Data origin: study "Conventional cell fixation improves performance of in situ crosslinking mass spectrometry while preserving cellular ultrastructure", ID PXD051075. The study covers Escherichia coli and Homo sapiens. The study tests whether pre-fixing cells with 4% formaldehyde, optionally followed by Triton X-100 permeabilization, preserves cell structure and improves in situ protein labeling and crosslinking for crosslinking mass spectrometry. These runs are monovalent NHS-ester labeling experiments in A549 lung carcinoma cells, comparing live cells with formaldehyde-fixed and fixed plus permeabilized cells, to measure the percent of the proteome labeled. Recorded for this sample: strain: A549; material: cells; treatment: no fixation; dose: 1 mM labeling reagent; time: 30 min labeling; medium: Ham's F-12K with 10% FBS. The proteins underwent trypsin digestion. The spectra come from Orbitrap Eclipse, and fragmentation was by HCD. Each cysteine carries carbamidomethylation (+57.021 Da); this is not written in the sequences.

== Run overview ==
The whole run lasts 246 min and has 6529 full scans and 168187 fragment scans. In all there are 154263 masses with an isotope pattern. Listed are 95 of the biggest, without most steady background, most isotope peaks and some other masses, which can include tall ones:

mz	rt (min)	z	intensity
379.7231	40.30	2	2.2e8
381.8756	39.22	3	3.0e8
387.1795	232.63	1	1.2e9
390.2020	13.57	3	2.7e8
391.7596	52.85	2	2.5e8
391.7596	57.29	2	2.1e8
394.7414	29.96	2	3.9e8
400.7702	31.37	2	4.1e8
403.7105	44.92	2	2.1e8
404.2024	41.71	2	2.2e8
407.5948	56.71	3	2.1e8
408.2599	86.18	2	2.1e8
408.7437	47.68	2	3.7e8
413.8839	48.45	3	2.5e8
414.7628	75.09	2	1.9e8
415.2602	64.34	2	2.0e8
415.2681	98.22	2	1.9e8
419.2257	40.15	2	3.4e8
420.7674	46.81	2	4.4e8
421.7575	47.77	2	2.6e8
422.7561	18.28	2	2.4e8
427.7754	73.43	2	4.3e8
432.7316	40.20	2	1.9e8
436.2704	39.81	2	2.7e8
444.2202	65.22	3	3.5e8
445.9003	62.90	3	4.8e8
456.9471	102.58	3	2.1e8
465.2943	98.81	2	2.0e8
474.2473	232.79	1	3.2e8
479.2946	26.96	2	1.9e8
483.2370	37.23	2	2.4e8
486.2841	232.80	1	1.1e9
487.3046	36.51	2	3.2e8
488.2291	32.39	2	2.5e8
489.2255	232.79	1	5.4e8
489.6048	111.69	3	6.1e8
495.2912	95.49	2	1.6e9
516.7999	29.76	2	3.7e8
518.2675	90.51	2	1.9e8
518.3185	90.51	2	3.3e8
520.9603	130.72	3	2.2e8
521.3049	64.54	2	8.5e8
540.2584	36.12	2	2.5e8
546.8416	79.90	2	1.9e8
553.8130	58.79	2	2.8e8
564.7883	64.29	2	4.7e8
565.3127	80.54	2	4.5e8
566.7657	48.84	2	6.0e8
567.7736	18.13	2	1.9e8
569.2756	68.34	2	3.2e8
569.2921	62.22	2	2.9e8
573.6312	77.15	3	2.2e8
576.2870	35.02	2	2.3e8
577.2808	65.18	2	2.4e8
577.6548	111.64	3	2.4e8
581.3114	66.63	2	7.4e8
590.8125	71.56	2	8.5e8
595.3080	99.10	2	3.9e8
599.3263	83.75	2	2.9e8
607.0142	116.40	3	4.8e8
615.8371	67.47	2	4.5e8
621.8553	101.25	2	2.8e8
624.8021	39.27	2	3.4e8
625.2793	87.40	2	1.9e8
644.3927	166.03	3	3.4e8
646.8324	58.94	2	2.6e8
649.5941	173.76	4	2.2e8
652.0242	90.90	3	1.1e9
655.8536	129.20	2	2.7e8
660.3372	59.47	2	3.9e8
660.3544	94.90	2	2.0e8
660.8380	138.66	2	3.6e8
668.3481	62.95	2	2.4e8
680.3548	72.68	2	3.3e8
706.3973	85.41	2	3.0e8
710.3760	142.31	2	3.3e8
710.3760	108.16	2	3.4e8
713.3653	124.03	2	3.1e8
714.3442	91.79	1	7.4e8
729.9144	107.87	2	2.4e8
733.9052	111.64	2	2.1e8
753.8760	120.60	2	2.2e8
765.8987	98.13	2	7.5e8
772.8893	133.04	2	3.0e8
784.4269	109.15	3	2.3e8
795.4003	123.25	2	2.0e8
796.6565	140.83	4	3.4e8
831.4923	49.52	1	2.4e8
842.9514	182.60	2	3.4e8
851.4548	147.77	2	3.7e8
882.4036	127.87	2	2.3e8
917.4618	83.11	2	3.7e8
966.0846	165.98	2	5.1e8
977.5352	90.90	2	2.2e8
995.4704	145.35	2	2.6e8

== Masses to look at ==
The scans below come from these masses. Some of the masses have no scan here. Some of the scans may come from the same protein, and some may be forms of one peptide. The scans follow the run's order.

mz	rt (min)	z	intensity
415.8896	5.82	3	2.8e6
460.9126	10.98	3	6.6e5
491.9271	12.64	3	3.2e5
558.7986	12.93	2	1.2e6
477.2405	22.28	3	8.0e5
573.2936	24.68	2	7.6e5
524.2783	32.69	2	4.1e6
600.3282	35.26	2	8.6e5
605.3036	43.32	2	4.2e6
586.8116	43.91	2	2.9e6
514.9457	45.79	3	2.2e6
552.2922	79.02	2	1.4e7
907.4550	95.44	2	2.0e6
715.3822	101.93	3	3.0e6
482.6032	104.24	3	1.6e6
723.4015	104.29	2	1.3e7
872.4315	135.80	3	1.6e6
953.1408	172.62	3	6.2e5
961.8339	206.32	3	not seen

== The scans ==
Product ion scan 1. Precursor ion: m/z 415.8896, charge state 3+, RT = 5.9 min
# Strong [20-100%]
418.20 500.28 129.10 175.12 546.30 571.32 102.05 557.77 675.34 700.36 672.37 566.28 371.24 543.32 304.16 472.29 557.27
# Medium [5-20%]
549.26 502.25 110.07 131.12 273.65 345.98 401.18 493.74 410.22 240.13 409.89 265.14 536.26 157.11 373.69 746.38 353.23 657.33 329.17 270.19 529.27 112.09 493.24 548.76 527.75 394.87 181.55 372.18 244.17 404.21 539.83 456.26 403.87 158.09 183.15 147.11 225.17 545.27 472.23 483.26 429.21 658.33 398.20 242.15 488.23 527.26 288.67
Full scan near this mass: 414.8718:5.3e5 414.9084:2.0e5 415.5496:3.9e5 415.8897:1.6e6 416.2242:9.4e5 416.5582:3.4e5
Peptide call: RITEAEKNER (prob. 0.99)
From: Ezrin (EZR, P15311)
Fragment matches: 102.05 (imm(E)), 112.09 (imm(R-NH3)), 157.11 (y1-H2O), 158.09 (y1-NH3), 175.12 (y1), 265.14 (y4-NH3++), 270.19 (b2), 273.65 (y4++), 304.16 (y2), 329.17 (y5-H2O++), 353.23 (b3-H2O), 371.24 (b3), 373.69 (y6++), 401.18 (y3-NH3), 409.89 (p-H2O+++), 410.22 (p-NH3+++), 418.20 (y3), 472.29 (a4), 483.26 (b4-NH3), 500.28 (b4), 529.27 (y4-NH3), 543.32 (a5), 546.30 (y4), 571.32 (b5), 657.33 (y5-H2O), 672.37 (a6), 675.34 (y5), 700.36 (b6), 746.38 (y6)

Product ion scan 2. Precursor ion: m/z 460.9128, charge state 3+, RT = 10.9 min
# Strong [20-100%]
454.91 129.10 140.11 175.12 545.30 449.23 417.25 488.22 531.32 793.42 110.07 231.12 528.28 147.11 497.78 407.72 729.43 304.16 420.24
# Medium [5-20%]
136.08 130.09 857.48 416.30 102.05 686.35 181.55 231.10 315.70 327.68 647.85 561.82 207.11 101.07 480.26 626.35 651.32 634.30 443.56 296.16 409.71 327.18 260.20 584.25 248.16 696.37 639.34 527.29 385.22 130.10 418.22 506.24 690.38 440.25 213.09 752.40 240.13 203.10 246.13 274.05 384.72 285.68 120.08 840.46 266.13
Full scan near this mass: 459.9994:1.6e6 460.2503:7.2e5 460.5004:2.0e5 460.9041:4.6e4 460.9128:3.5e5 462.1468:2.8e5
Peptide call: EEKHQK[+56.0262]QLER (prob. 0.90)
From: Ezrin (EZR, P15311) (or a close relative)
Fragment matches: 101.07 (imm(Q)), 102.05 (a1), 110.07 (imm(H)), 175.12 (y1), 231.10 (a2), 266.13 (internal HQ), 304.16 (y2), 409.71 (b6-H2O++), 417.25 (y3), 420.24 (y6-H2O++), 454.91 (p-H2O+++), 497.78 (y7++), 506.24 (b4-H2O), 527.29 (y4-H2O), 528.28 (y4-NH3), 545.30 (y4), 561.82 (y8++), 626.35 (y9++), 634.30 (b5-H2O), 729.43 (y5), 840.46 (y6-NH3), 857.48 (y6)

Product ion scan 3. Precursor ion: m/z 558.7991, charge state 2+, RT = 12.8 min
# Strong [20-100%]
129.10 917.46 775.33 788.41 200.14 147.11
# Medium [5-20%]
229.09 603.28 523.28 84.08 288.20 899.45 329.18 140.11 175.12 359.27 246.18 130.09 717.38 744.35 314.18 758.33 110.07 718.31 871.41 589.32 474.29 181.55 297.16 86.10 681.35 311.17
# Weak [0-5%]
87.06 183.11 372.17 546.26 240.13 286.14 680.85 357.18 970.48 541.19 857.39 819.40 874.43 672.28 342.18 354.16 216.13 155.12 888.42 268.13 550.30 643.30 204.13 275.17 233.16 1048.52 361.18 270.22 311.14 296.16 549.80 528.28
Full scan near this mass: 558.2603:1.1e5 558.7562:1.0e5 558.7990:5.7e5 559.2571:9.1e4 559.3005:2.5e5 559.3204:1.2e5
Peptide call: AKEAQDDLVK (prob. 0.99)
From: Ezrin (EZR, P15311)
Fragment matches: 84.08 (imm(K-NH3)), 86.10 (imm(L/I)), 129.10 (y1-H2O), 130.09 (y1-NH3), 147.11 (y1), 183.11 (b2-NH3), 200.14 (b2), 246.18 (y2), 311.17 (b3-H2O), 329.18 (b3), 359.27 (y3), 474.29 (y4), 523.28 (y9++), 528.28 (b5), 549.80 (p-H2O++), 550.30 (p-H2O++ M+1), 589.32 (y5), 643.30 (b6), 717.38 (y6), 758.33 (b7), 788.41 (y7), 871.41 (b8), 899.45 (y8-H2O), 917.46 (y8), 970.48 (b9)
Apparently also in the isolation window: GGNIGDGGGAADR (2+, m/z 558.76): 175.12 (y1), 229.09 (b3), 342.18 (b4), 361.18 (y3), 546.26 (y6), 603.28 (y7), 718.31 (y8), 775.33 (y9), 888.42 (y10)

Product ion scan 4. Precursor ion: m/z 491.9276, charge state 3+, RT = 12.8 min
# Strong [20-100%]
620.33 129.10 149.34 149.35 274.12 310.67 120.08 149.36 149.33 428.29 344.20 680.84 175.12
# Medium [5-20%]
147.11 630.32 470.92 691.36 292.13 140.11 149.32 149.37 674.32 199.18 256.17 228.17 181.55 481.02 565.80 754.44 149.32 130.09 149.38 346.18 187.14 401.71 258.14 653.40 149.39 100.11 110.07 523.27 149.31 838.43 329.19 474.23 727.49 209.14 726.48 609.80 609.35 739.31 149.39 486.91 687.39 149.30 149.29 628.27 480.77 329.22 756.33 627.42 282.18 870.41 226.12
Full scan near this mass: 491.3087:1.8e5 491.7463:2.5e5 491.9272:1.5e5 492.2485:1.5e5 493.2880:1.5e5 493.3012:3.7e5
Peptide call: ITEAEKN[+0.9840]ERVQR (prob. 0.80); or another sequence or form (prob. 0.20)
From: Ezrin (EZR, P15311), if the peptide is right
Fragment matches: 175.12 (y1), 187.14 (a2), 344.20 (y5++), 401.71 (y6++), 565.80 (y9++), 630.32 (y10++), 680.84 (y11++), 687.39 (y5)

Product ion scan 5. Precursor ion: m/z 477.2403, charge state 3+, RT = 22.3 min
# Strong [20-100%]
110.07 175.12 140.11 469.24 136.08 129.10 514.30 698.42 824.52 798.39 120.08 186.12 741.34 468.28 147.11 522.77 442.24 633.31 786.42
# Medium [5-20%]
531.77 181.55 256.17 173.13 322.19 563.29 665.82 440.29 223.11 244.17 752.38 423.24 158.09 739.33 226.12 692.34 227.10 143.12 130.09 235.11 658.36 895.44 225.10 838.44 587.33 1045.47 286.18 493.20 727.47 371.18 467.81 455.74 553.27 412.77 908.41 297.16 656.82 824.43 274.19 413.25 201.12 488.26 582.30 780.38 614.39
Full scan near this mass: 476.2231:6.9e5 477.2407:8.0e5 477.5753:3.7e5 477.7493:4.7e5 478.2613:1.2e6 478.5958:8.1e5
Peptide call: VTK[+56.0262]HSTVQHSYS (prob. 0.40); or another sequence or form (prob. 0.60)
From: Desmoglein-2 (DSG2, Q14126), if the peptide is right
Fragment matches: 110.07 (imm(H)), 136.08 (imm(Y)), 173.13 (a2), 201.12 (b2), 493.20 (y4), 656.82 (y11-H2O++), 665.82 (y11++), 908.41 (y8), 1045.47 (y9)

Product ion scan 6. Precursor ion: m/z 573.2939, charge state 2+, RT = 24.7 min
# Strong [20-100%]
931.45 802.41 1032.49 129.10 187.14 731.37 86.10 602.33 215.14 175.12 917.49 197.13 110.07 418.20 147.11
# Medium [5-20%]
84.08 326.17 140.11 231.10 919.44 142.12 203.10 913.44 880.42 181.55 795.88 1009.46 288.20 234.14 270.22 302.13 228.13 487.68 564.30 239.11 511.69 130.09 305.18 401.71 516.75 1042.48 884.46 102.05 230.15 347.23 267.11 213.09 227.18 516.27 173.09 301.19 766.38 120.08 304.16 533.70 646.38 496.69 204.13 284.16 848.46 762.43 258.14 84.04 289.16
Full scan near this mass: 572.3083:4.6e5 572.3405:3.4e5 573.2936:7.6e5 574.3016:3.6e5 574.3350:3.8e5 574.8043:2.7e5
Against scan 1, the neutral mass is about 100.07 Da lighter. Shared peaks include scan 1's y1, y2 and y3.
Peptide call: ITEAEK[+56.0262]NER (prob. 0.90)
From: Ezrin (EZR, P15311)
Fragment matches: 84.04 (imm(E-H2O)), 86.10 (imm(L/I)), 102.05 (imm(E)), 175.12 (y1), 187.14 (a2), 197.13 (b2-H2O), 203.10 (internal TE-CO), 213.09 (internal TE-H2O), 215.14 (b2), 231.10 (internal TE), 302.13 (internal TEA), 304.16 (y2), 326.17 (b3-H2O), 401.71 (y6++), 418.20 (y3), 516.75 (y8++), 602.33 (y4), 731.37 (y5), 802.41 (y6), 913.44 (y7-H2O), 931.45 (y7), 1032.49 (y8)

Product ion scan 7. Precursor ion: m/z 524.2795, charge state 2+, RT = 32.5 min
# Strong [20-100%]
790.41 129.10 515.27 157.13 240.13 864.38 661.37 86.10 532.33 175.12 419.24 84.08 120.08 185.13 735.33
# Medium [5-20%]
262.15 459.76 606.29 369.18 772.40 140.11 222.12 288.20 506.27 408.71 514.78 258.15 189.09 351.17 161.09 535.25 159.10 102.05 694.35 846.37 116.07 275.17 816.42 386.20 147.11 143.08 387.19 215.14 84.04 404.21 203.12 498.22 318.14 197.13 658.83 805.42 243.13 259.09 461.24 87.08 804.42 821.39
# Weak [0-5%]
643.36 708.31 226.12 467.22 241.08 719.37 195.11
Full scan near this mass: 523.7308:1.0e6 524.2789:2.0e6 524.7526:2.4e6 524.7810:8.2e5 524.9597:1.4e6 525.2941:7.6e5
Peptide call: EKEELMLR (prob. 0.99)
From: Ezrin (EZR, P15311)
Fragment matches: 84.04 (imm(E-H2O)), 84.08 (imm(K-NH3)), 86.10 (imm(L/I)), 102.05 (a1), 175.12 (y1), 215.14 (internal EL-CO), 240.13 (b2-H2O), 241.08 (internal EE-H2O), 243.13 (internal EL), 258.15 (b2), 259.09 (internal EE), 288.20 (y2), 369.18 (b3-H2O), 387.19 (b3), 419.24 (y3), 459.76 (y7++), 498.22 (b4-H2O), 515.27 (p-H2O++), 532.33 (y4), 643.36 (y5-H2O), 661.37 (y5), 772.40 (y6-H2O), 790.41 (y6)
Apparently also in the isolation window: ALEEAMEQK (2+, m/z 524.75): 147.11 (y1), 185.13 (b2), 275.17 (y2), 404.21 (y3), 535.25 (y4), 606.29 (y5), 735.33 (y6), 864.38 (y7)

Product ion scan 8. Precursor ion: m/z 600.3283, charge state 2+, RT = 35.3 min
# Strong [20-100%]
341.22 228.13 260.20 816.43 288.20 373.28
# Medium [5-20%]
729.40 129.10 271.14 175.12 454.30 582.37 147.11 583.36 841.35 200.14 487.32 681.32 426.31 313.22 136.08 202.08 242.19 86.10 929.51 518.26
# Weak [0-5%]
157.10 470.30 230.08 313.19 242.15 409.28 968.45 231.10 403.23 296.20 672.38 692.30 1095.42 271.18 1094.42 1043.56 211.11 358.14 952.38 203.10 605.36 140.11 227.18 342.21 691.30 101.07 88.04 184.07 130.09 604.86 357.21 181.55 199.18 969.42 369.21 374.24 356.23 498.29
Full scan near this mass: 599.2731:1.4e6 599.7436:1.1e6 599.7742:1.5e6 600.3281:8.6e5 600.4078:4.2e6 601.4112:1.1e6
Peptide call: GVNLSGGQK[+56.0262]QR (prob. 0.85); or another sequence or form (prob. 0.15)
From: Multidrug resistance-associated protein 1 (ABCC1, P33527)
Fragment matches: 86.10 (imm(L/I)), 101.07 (imm(Q)), 129.10 (a2), 157.10 (b2), 175.12 (y1), 271.14 (b3), 672.38 (y5), 729.40 (y6), 816.43 (y7), 929.51 (y8), 1043.56 (y9)

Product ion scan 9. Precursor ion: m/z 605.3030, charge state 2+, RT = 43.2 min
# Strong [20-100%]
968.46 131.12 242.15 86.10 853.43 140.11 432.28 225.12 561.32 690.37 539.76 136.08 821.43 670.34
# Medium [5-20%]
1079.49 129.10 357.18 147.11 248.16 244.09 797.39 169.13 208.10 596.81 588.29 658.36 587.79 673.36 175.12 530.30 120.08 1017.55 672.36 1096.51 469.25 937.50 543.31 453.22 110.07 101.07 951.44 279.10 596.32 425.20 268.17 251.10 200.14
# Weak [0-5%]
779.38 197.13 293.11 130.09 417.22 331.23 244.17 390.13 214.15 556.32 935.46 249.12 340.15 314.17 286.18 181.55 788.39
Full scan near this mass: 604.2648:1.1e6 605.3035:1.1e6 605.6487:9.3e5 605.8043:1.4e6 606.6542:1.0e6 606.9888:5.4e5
Peptide call: LQDYEEK[+56.0262]TK (prob. 0.90)
From: Ezrin (EZR, P15311)
Fragment matches: 86.10 (imm(L/I)), 101.07 (imm(Q)), 129.10 (y1-H2O), 130.09 (y1-NH3), 136.08 (imm(Y)), 147.11 (y1), 214.15 (a2), 225.12 (b2-NH3), 242.15 (b2), 244.09 (internal QD), 248.16 (y2), 251.10 (internal DY-CO), 268.17 (internal K[+56.0262]T-H2O), 279.10 (internal DY), 286.18 (internal K[+56.0262]T), 293.11 (internal YE), 314.17 (internal EK[+56.0262]), 340.15 (b3-NH3), 357.18 (b3), 432.28 (y3), 539.76 (y8-H2O++), 543.31 (y4-H2O), 561.32 (y4), 672.36 (y5-H2O), 690.37 (y5), 853.43 (y6), 968.46 (y7), 1079.49 (y8-NH3), 1096.51 (y8)

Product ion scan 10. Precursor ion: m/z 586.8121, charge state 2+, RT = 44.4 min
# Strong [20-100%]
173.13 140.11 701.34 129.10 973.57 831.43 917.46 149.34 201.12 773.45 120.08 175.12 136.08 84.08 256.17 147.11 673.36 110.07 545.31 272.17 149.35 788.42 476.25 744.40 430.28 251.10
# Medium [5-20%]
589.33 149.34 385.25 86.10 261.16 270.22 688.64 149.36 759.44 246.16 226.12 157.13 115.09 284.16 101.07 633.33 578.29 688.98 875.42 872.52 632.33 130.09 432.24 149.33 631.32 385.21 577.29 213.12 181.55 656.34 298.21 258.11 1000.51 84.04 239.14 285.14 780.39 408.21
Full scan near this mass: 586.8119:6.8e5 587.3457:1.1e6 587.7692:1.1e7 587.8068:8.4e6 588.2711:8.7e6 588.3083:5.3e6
Peptide call: AK[+56.0262]EAQDDLVK (prob. 0.40); or another sequence or form (prob. 0.60)
From: Ezrin (EZR, P15311), if the peptide is right
Fragment matches: 84.04 (imm(E-H2O)), 84.08 (imm(K-NH3)), 86.10 (imm(L/I)), 101.07 (imm(Q)), 129.10 (y1-H2O), 130.09 (y1-NH3), 147.11 (y1), 239.14 (b2-NH3), 256.17 (b2), 385.21 (b3), 788.42 (y7), 917.46 (y8)

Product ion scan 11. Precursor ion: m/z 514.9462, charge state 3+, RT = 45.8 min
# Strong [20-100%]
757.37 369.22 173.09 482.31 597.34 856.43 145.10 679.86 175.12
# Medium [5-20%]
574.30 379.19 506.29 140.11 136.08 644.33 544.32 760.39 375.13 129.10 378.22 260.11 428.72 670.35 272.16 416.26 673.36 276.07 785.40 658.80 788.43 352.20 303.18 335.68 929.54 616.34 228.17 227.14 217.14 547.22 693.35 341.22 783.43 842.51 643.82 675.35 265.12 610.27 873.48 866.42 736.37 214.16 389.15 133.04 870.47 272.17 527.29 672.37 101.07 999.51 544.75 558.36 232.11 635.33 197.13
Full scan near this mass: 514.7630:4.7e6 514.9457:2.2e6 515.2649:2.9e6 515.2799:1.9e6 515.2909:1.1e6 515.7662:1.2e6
Peptide call: K[+56.0262]AERELSEQIQR (prob. 0.80); or [+56.0262]-KAERELSEQIQR (prob. 0.10)
Same sequence; the site is what is uncertain.
From: Ezrin (EZR, P15311)
Fragment matches (top candidate): 101.07 (imm(Q)), 175.12 (y1), 228.17 (a2), 303.18 (y2), 335.68 (b5++), 416.26 (y3), 527.29 (y4-NH3), 544.32 (y4), 635.33 (y10-H2O++), 644.33 (y10++), 670.35 (b5), 673.36 (y5), 679.86 (y11++), 760.39 (y6), 783.43 (b6), 870.47 (b7), 873.48 (y7), 999.51 (b8)

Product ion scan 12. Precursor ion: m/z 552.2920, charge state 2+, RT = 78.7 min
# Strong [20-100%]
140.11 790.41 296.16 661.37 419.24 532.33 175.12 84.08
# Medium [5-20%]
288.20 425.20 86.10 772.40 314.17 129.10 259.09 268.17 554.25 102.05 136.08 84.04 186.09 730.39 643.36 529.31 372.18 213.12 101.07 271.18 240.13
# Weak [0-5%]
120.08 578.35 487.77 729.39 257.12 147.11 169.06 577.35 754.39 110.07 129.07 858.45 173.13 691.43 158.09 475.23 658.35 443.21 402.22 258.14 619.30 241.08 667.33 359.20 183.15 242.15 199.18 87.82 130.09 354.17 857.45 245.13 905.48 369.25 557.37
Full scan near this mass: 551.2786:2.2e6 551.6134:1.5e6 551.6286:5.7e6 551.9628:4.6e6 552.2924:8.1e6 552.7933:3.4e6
Compared with scan 7, this peptide measures about 56.03 Da heavier. The peaks in common include that scan's y1, y2, y3, y4, y5 and y6. Shifted by that mass, divided by the ion's charge: that scan's b2 to 314.17, b3 to 443.21, y7++ to 487.77.
Peptide call: EK[+56.0262]EELMLR (prob. 0.90)
From: Ezrin (EZR, P15311)
Fragment matches: 84.04 (imm(E-H2O)), 86.10 (imm(L/I)), 102.05 (a1), 158.09 (y1-NH3), 175.12 (y1), 241.08 (internal EE-H2O), 245.13 (internal LM), 259.09 (internal EE), 271.18 (y2-NH3), 288.20 (y2), 296.16 (b2-H2O), 314.17 (b2), 354.17 (internal EEL-H2O), 372.18 (internal EEL), 402.22 (y3-NH3), 419.24 (y3), 425.20 (b3-H2O), 443.21 (b3), 487.77 (y7++), 532.33 (y4), 554.25 (b4-H2O), 643.36 (y5-H2O), 661.37 (y5), 667.33 (b5-H2O), 772.40 (y6-H2O), 790.41 (y6)

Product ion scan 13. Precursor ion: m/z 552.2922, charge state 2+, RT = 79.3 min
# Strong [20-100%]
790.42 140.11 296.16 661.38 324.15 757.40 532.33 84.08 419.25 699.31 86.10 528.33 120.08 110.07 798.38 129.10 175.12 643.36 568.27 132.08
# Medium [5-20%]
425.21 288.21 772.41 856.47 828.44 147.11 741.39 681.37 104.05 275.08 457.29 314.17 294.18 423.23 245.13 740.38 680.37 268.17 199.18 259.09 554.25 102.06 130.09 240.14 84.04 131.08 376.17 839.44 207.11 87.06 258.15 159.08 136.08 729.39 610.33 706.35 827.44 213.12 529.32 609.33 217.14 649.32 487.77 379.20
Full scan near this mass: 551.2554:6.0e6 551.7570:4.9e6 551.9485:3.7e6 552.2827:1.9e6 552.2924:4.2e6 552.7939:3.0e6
The same precursor as scan 12. Recurring here: that scan's b2, y1, y2, y3, y4, y5, y6 and y7++.
Peptide call: EK[+56.0262]EELMLR (prob. 0.90)
From: Ezrin (EZR, P15311)
Fragment matches: 84.04 (imm(E-H2O)), 86.10 (imm(L/I)), 102.06 (a1), 104.05 (imm(M)), 175.12 (y1), 259.09 (internal EE), 288.21 (y2), 296.16 (b2-H2O), 314.17 (b2), 419.25 (y3), 425.21 (b3-H2O), 487.77 (y7++), 532.33 (y4), 554.25 (b4-H2O), 643.36 (y5-H2O), 661.38 (y5), 772.41 (y6-H2O), 790.42 (y6), 798.38 (b6-H2O)

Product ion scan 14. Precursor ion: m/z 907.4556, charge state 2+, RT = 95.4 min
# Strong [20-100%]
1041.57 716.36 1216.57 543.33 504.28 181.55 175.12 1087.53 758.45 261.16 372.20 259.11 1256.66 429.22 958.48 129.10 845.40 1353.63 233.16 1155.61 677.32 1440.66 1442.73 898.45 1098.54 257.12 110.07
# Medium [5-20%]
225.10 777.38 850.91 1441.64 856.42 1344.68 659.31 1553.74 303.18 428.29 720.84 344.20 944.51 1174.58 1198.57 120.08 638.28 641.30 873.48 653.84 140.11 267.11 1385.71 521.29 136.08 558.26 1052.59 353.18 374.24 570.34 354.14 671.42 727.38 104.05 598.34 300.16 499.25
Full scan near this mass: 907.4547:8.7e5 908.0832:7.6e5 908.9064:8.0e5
Peptide call: IFLSHEELEPDSIER (prob. 0.99)
From: Multidrug resistance-associated protein 1 (ABCC1, P33527)
Fragment matches: 110.07 (imm(H)), 120.08 (imm(F)), 175.12 (y1), 225.10 (internal SH), 233.16 (a2), 261.16 (b2), 267.11 (internal HE), 354.14 (internal SHE), 374.24 (b3), 504.28 (y4), 570.34 (a5), 598.34 (b5), 677.32 (y11++), 716.36 (y6), 720.84 (y12++), 727.38 (b6), 777.38 (y13++), 845.40 (y7), 850.91 (y14++), 856.42 (b7), 898.45 (p-H2O++), 958.48 (y8), 1087.53 (y9), 1098.54 (b9), 1198.57 (y10-H2O), 1216.57 (y10), 1353.63 (y11), 1440.66 (y12), 1553.74 (y13)

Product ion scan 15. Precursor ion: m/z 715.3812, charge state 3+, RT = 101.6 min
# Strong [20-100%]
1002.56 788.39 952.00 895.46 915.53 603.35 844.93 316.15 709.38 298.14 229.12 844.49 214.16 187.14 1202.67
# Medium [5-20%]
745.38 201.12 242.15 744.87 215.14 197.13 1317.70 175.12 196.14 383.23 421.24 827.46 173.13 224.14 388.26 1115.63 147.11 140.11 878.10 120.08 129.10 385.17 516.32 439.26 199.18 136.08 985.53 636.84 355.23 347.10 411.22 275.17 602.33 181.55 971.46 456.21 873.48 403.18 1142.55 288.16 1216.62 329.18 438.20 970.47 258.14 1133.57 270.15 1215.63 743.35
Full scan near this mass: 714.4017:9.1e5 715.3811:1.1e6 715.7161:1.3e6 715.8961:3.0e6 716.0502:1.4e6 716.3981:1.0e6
Peptide call: QLLTLSSELSQARDENK[+56.0262]R (prob. 0.40); or another sequence or form (prob. 0.60)
From: Ezrin (EZR, P15311), if the peptide is right
Fragment matches: 175.12 (y1), 214.16 (a2), 224.14 (b2-H2O), 242.15 (b2), 270.15 (internal LSS-H2O), 288.16 (internal LSS), 329.18 (internal LSQ), 355.23 (b3), 439.26 (b4-NH3), 602.33 (y4), 636.84 (y10++), 709.38 (p-H2O+++), 744.87 (y12++), 745.38 (y12++ M+1), 788.39 (y13++), 844.93 (y14++), 895.46 (y15++), 952.00 (y16++), 1142.55 (y9-NH3)

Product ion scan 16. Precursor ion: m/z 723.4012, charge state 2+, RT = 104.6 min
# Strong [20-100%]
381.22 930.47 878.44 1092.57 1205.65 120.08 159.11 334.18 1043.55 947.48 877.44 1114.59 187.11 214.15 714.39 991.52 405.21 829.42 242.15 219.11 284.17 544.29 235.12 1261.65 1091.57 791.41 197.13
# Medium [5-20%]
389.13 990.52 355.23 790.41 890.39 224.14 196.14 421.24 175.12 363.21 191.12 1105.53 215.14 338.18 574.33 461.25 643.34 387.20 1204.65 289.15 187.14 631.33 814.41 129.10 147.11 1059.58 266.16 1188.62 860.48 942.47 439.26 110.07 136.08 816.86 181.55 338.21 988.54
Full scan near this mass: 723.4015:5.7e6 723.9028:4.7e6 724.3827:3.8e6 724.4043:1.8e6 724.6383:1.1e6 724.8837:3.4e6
Peptide call: QLLTLSSELSQAR (prob. 0.99)
From: Ezrin (EZR, P15311)
Fragment matches: 175.12 (y1), 214.15 (a2), 224.14 (b2-H2O), 242.15 (b2), 338.21 (b3-NH3), 355.23 (b3), 439.26 (b4-NH3), 461.25 (y4), 574.33 (y5), 714.39 (p-H2O++), 790.41 (y7), 877.44 (y8), 990.52 (y9), 1091.57 (y10), 1204.65 (y11)

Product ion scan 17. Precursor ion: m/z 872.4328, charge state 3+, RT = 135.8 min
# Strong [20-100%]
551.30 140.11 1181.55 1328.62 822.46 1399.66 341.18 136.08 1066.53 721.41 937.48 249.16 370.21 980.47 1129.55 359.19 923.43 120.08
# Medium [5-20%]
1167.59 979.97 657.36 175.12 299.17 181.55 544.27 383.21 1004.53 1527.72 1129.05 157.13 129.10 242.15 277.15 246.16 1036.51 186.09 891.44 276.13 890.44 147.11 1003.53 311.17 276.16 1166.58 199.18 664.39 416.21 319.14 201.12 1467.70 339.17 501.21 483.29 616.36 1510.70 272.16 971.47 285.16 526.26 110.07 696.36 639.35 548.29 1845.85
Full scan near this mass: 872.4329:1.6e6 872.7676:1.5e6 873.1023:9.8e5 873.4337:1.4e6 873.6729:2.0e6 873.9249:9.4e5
Peptide call: SSK[+56.0262]GQIIGNFQAFDEDTGLPAHAR (prob. 0.90)
From: Desmoglein-2 (DSG2, Q14126)
Fragment matches: 110.07 (imm(H)), 120.08 (imm(F)), 175.12 (y1), 186.09 (internal GQ), 242.15 (internal K[+56.0262]G), 246.16 (y2), 272.16 (internal SK[+56.0262]), 276.13 (internal FQ), 276.16 (y5++), 285.16 (internal IGN), 299.17 (internal GQI), 319.14 (internal GNF), 341.18 (b3-H2O), 359.19 (b3), 370.21 (internal K[+56.0262]GQ), 383.21 (y3), 416.21 (b4), 483.29 (internal K[+56.0262]GQI), 526.26 (b5-H2O), 544.27 (b5), 551.30 (y5), 639.35 (b6-H2O), 657.36 (b6), 664.39 (y6), 721.41 (y7), 822.46 (y8), 923.43 (y17++), 937.48 (y9), 979.97 (y18++), 980.47 (y18++ M+1), 1036.51 (y19++), 1066.53 (y10), 1129.05 (y21++), 1129.55 (y21++ M+1), 1181.55 (y11), 1328.62 (y12), 1399.66 (y13), 1510.70 (y14-NH3), 1527.72 (y14), 1845.85 (y17)

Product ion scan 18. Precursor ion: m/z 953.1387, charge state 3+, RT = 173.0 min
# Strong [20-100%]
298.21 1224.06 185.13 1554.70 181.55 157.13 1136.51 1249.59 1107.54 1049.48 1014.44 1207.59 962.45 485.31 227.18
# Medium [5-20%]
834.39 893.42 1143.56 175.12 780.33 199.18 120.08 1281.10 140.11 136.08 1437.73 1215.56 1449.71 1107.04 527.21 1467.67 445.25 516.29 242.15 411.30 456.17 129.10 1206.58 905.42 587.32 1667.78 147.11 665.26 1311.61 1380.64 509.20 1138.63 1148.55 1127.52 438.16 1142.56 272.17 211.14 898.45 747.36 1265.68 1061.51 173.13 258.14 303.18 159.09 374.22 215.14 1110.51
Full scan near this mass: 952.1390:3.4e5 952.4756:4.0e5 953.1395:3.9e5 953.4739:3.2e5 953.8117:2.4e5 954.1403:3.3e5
Peptide call: AILLPMDLDAHISSMLSSGASCAAAAQR (prob. 0.99)
From: Inositol 1,4,5-trisphosphate-gated calcium channel ITPR3 (ITPR3, Q14573)
Fragment matches: 157.13 (a2), 175.12 (y1), 185.13 (b2), 199.18 (internal IL-CO), 211.14 (internal LP), 227.18 (internal IL), 298.21 (b3), 303.18 (y2), 374.22 (y3), 411.30 (b4), 445.25 (y4), 516.29 (y5), 587.32 (y6), 747.36 (y7), 834.39 (y8), 905.42 (y9), 962.45 (y10), 1049.48 (y11), 1136.51 (y12), 1224.06 (y24++), 1249.59 (y13), 1380.64 (y14), 1467.67 (y15), 1554.70 (y16), 1667.78 (y17)

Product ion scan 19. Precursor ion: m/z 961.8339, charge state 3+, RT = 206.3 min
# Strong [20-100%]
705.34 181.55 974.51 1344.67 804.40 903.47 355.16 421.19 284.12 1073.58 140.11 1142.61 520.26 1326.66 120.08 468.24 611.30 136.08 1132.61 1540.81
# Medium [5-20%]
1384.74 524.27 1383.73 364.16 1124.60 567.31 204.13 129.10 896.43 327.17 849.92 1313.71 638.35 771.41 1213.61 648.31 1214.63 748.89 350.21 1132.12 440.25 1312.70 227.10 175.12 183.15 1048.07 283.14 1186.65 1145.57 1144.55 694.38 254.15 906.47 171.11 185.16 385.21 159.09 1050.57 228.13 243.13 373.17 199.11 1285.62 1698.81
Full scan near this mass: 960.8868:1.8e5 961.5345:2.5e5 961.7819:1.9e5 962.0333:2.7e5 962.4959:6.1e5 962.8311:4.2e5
Peptide call: SDPPTLNGITFSIPEGALVAVVGQVGCGK (prob. 0.90)
From: Multidrug resistance-associated protein 1 (ABCC1, P33527)
Fragment matches: 120.08 (imm(F)), 129.10 (y1-H2O), 204.13 (y2), 284.12 (internal PEG), 355.16 (internal PEGA), 364.16 (y3), 421.19 (y4), 468.24 (internal PEGAL), 520.26 (y5), 567.31 (internal PEGALV), 611.30 (b6), 648.31 (y6), 705.34 (y7), 804.40 (y8), 903.47 (y9), 974.51 (y10), 1073.58 (y11), 1186.65 (y12), 1326.66 (b13-NH3), 1540.81 (y16)

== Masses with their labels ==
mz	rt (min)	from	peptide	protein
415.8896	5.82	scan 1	RITEAEKNER	EZR
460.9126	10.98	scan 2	EEKHQK[+56.0262]QLER	EZR (or a close relative)
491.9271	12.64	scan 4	ITEAEKN[+0.9840]ERVQR (uncertain)	EZR, if the peptide is right
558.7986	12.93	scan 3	AKEAQDDLVK	EZR
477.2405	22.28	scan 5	VTK[+56.0262]HSTVQHSYS (only a guess)	DSG2, if the peptide is right
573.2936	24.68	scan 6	ITEAEK[+56.0262]NER	EZR
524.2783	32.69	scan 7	EKEELMLR	EZR
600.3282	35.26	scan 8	GVNLSGGQK[+56.0262]QR	ABCC1
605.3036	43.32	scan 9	LQDYEEK[+56.0262]TK	EZR
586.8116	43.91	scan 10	AK[+56.0262]EAQDDLVK (only a guess)	EZR, if the peptide is right
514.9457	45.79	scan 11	K[+56.0262]AERELSEQIQR (site uncertain)	EZR
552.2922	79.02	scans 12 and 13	EK[+56.0262]EELMLR	EZR
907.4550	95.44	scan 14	IFLSHEELEPDSIER	ABCC1
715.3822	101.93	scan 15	QLLTLSSELSQARDENK[+56.0262]R (only a guess)	EZR, if the peptide is right
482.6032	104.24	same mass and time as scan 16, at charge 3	QLLTLSSELSQAR	EZR
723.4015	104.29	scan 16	QLLTLSSELSQAR	EZR
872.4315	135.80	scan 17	SSK[+56.0262]GQIIGNFQAFDEDTGLPAHAR	DSG2
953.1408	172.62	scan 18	AILLPMDLDAHISSMLSSGASCAAAAQR	ITPR3
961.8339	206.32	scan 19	SDPPTLNGITFSIPEGALVAVVGQVGCGK	ABCC1

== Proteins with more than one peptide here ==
- Scans 1, 2, 3, 6, 7, 9, 11, 12, 13 and 16: 8 peptides of Ezrin (EZR, P15311). These scans cover residues 311-320, 343-371, 449-458, 517-526 and 530-542 of its 586 residues. 1 of the peptides could also come from a close relative. Scans 4, 10 and 15 may belong here too.
- Scans 8, 14 and 19: 3 peptides of Multidrug resistance-associated protein 1 (ABCC1, P33527). These scans cover residues 618-632, 656-684 and 765-775 of its 1531 residues.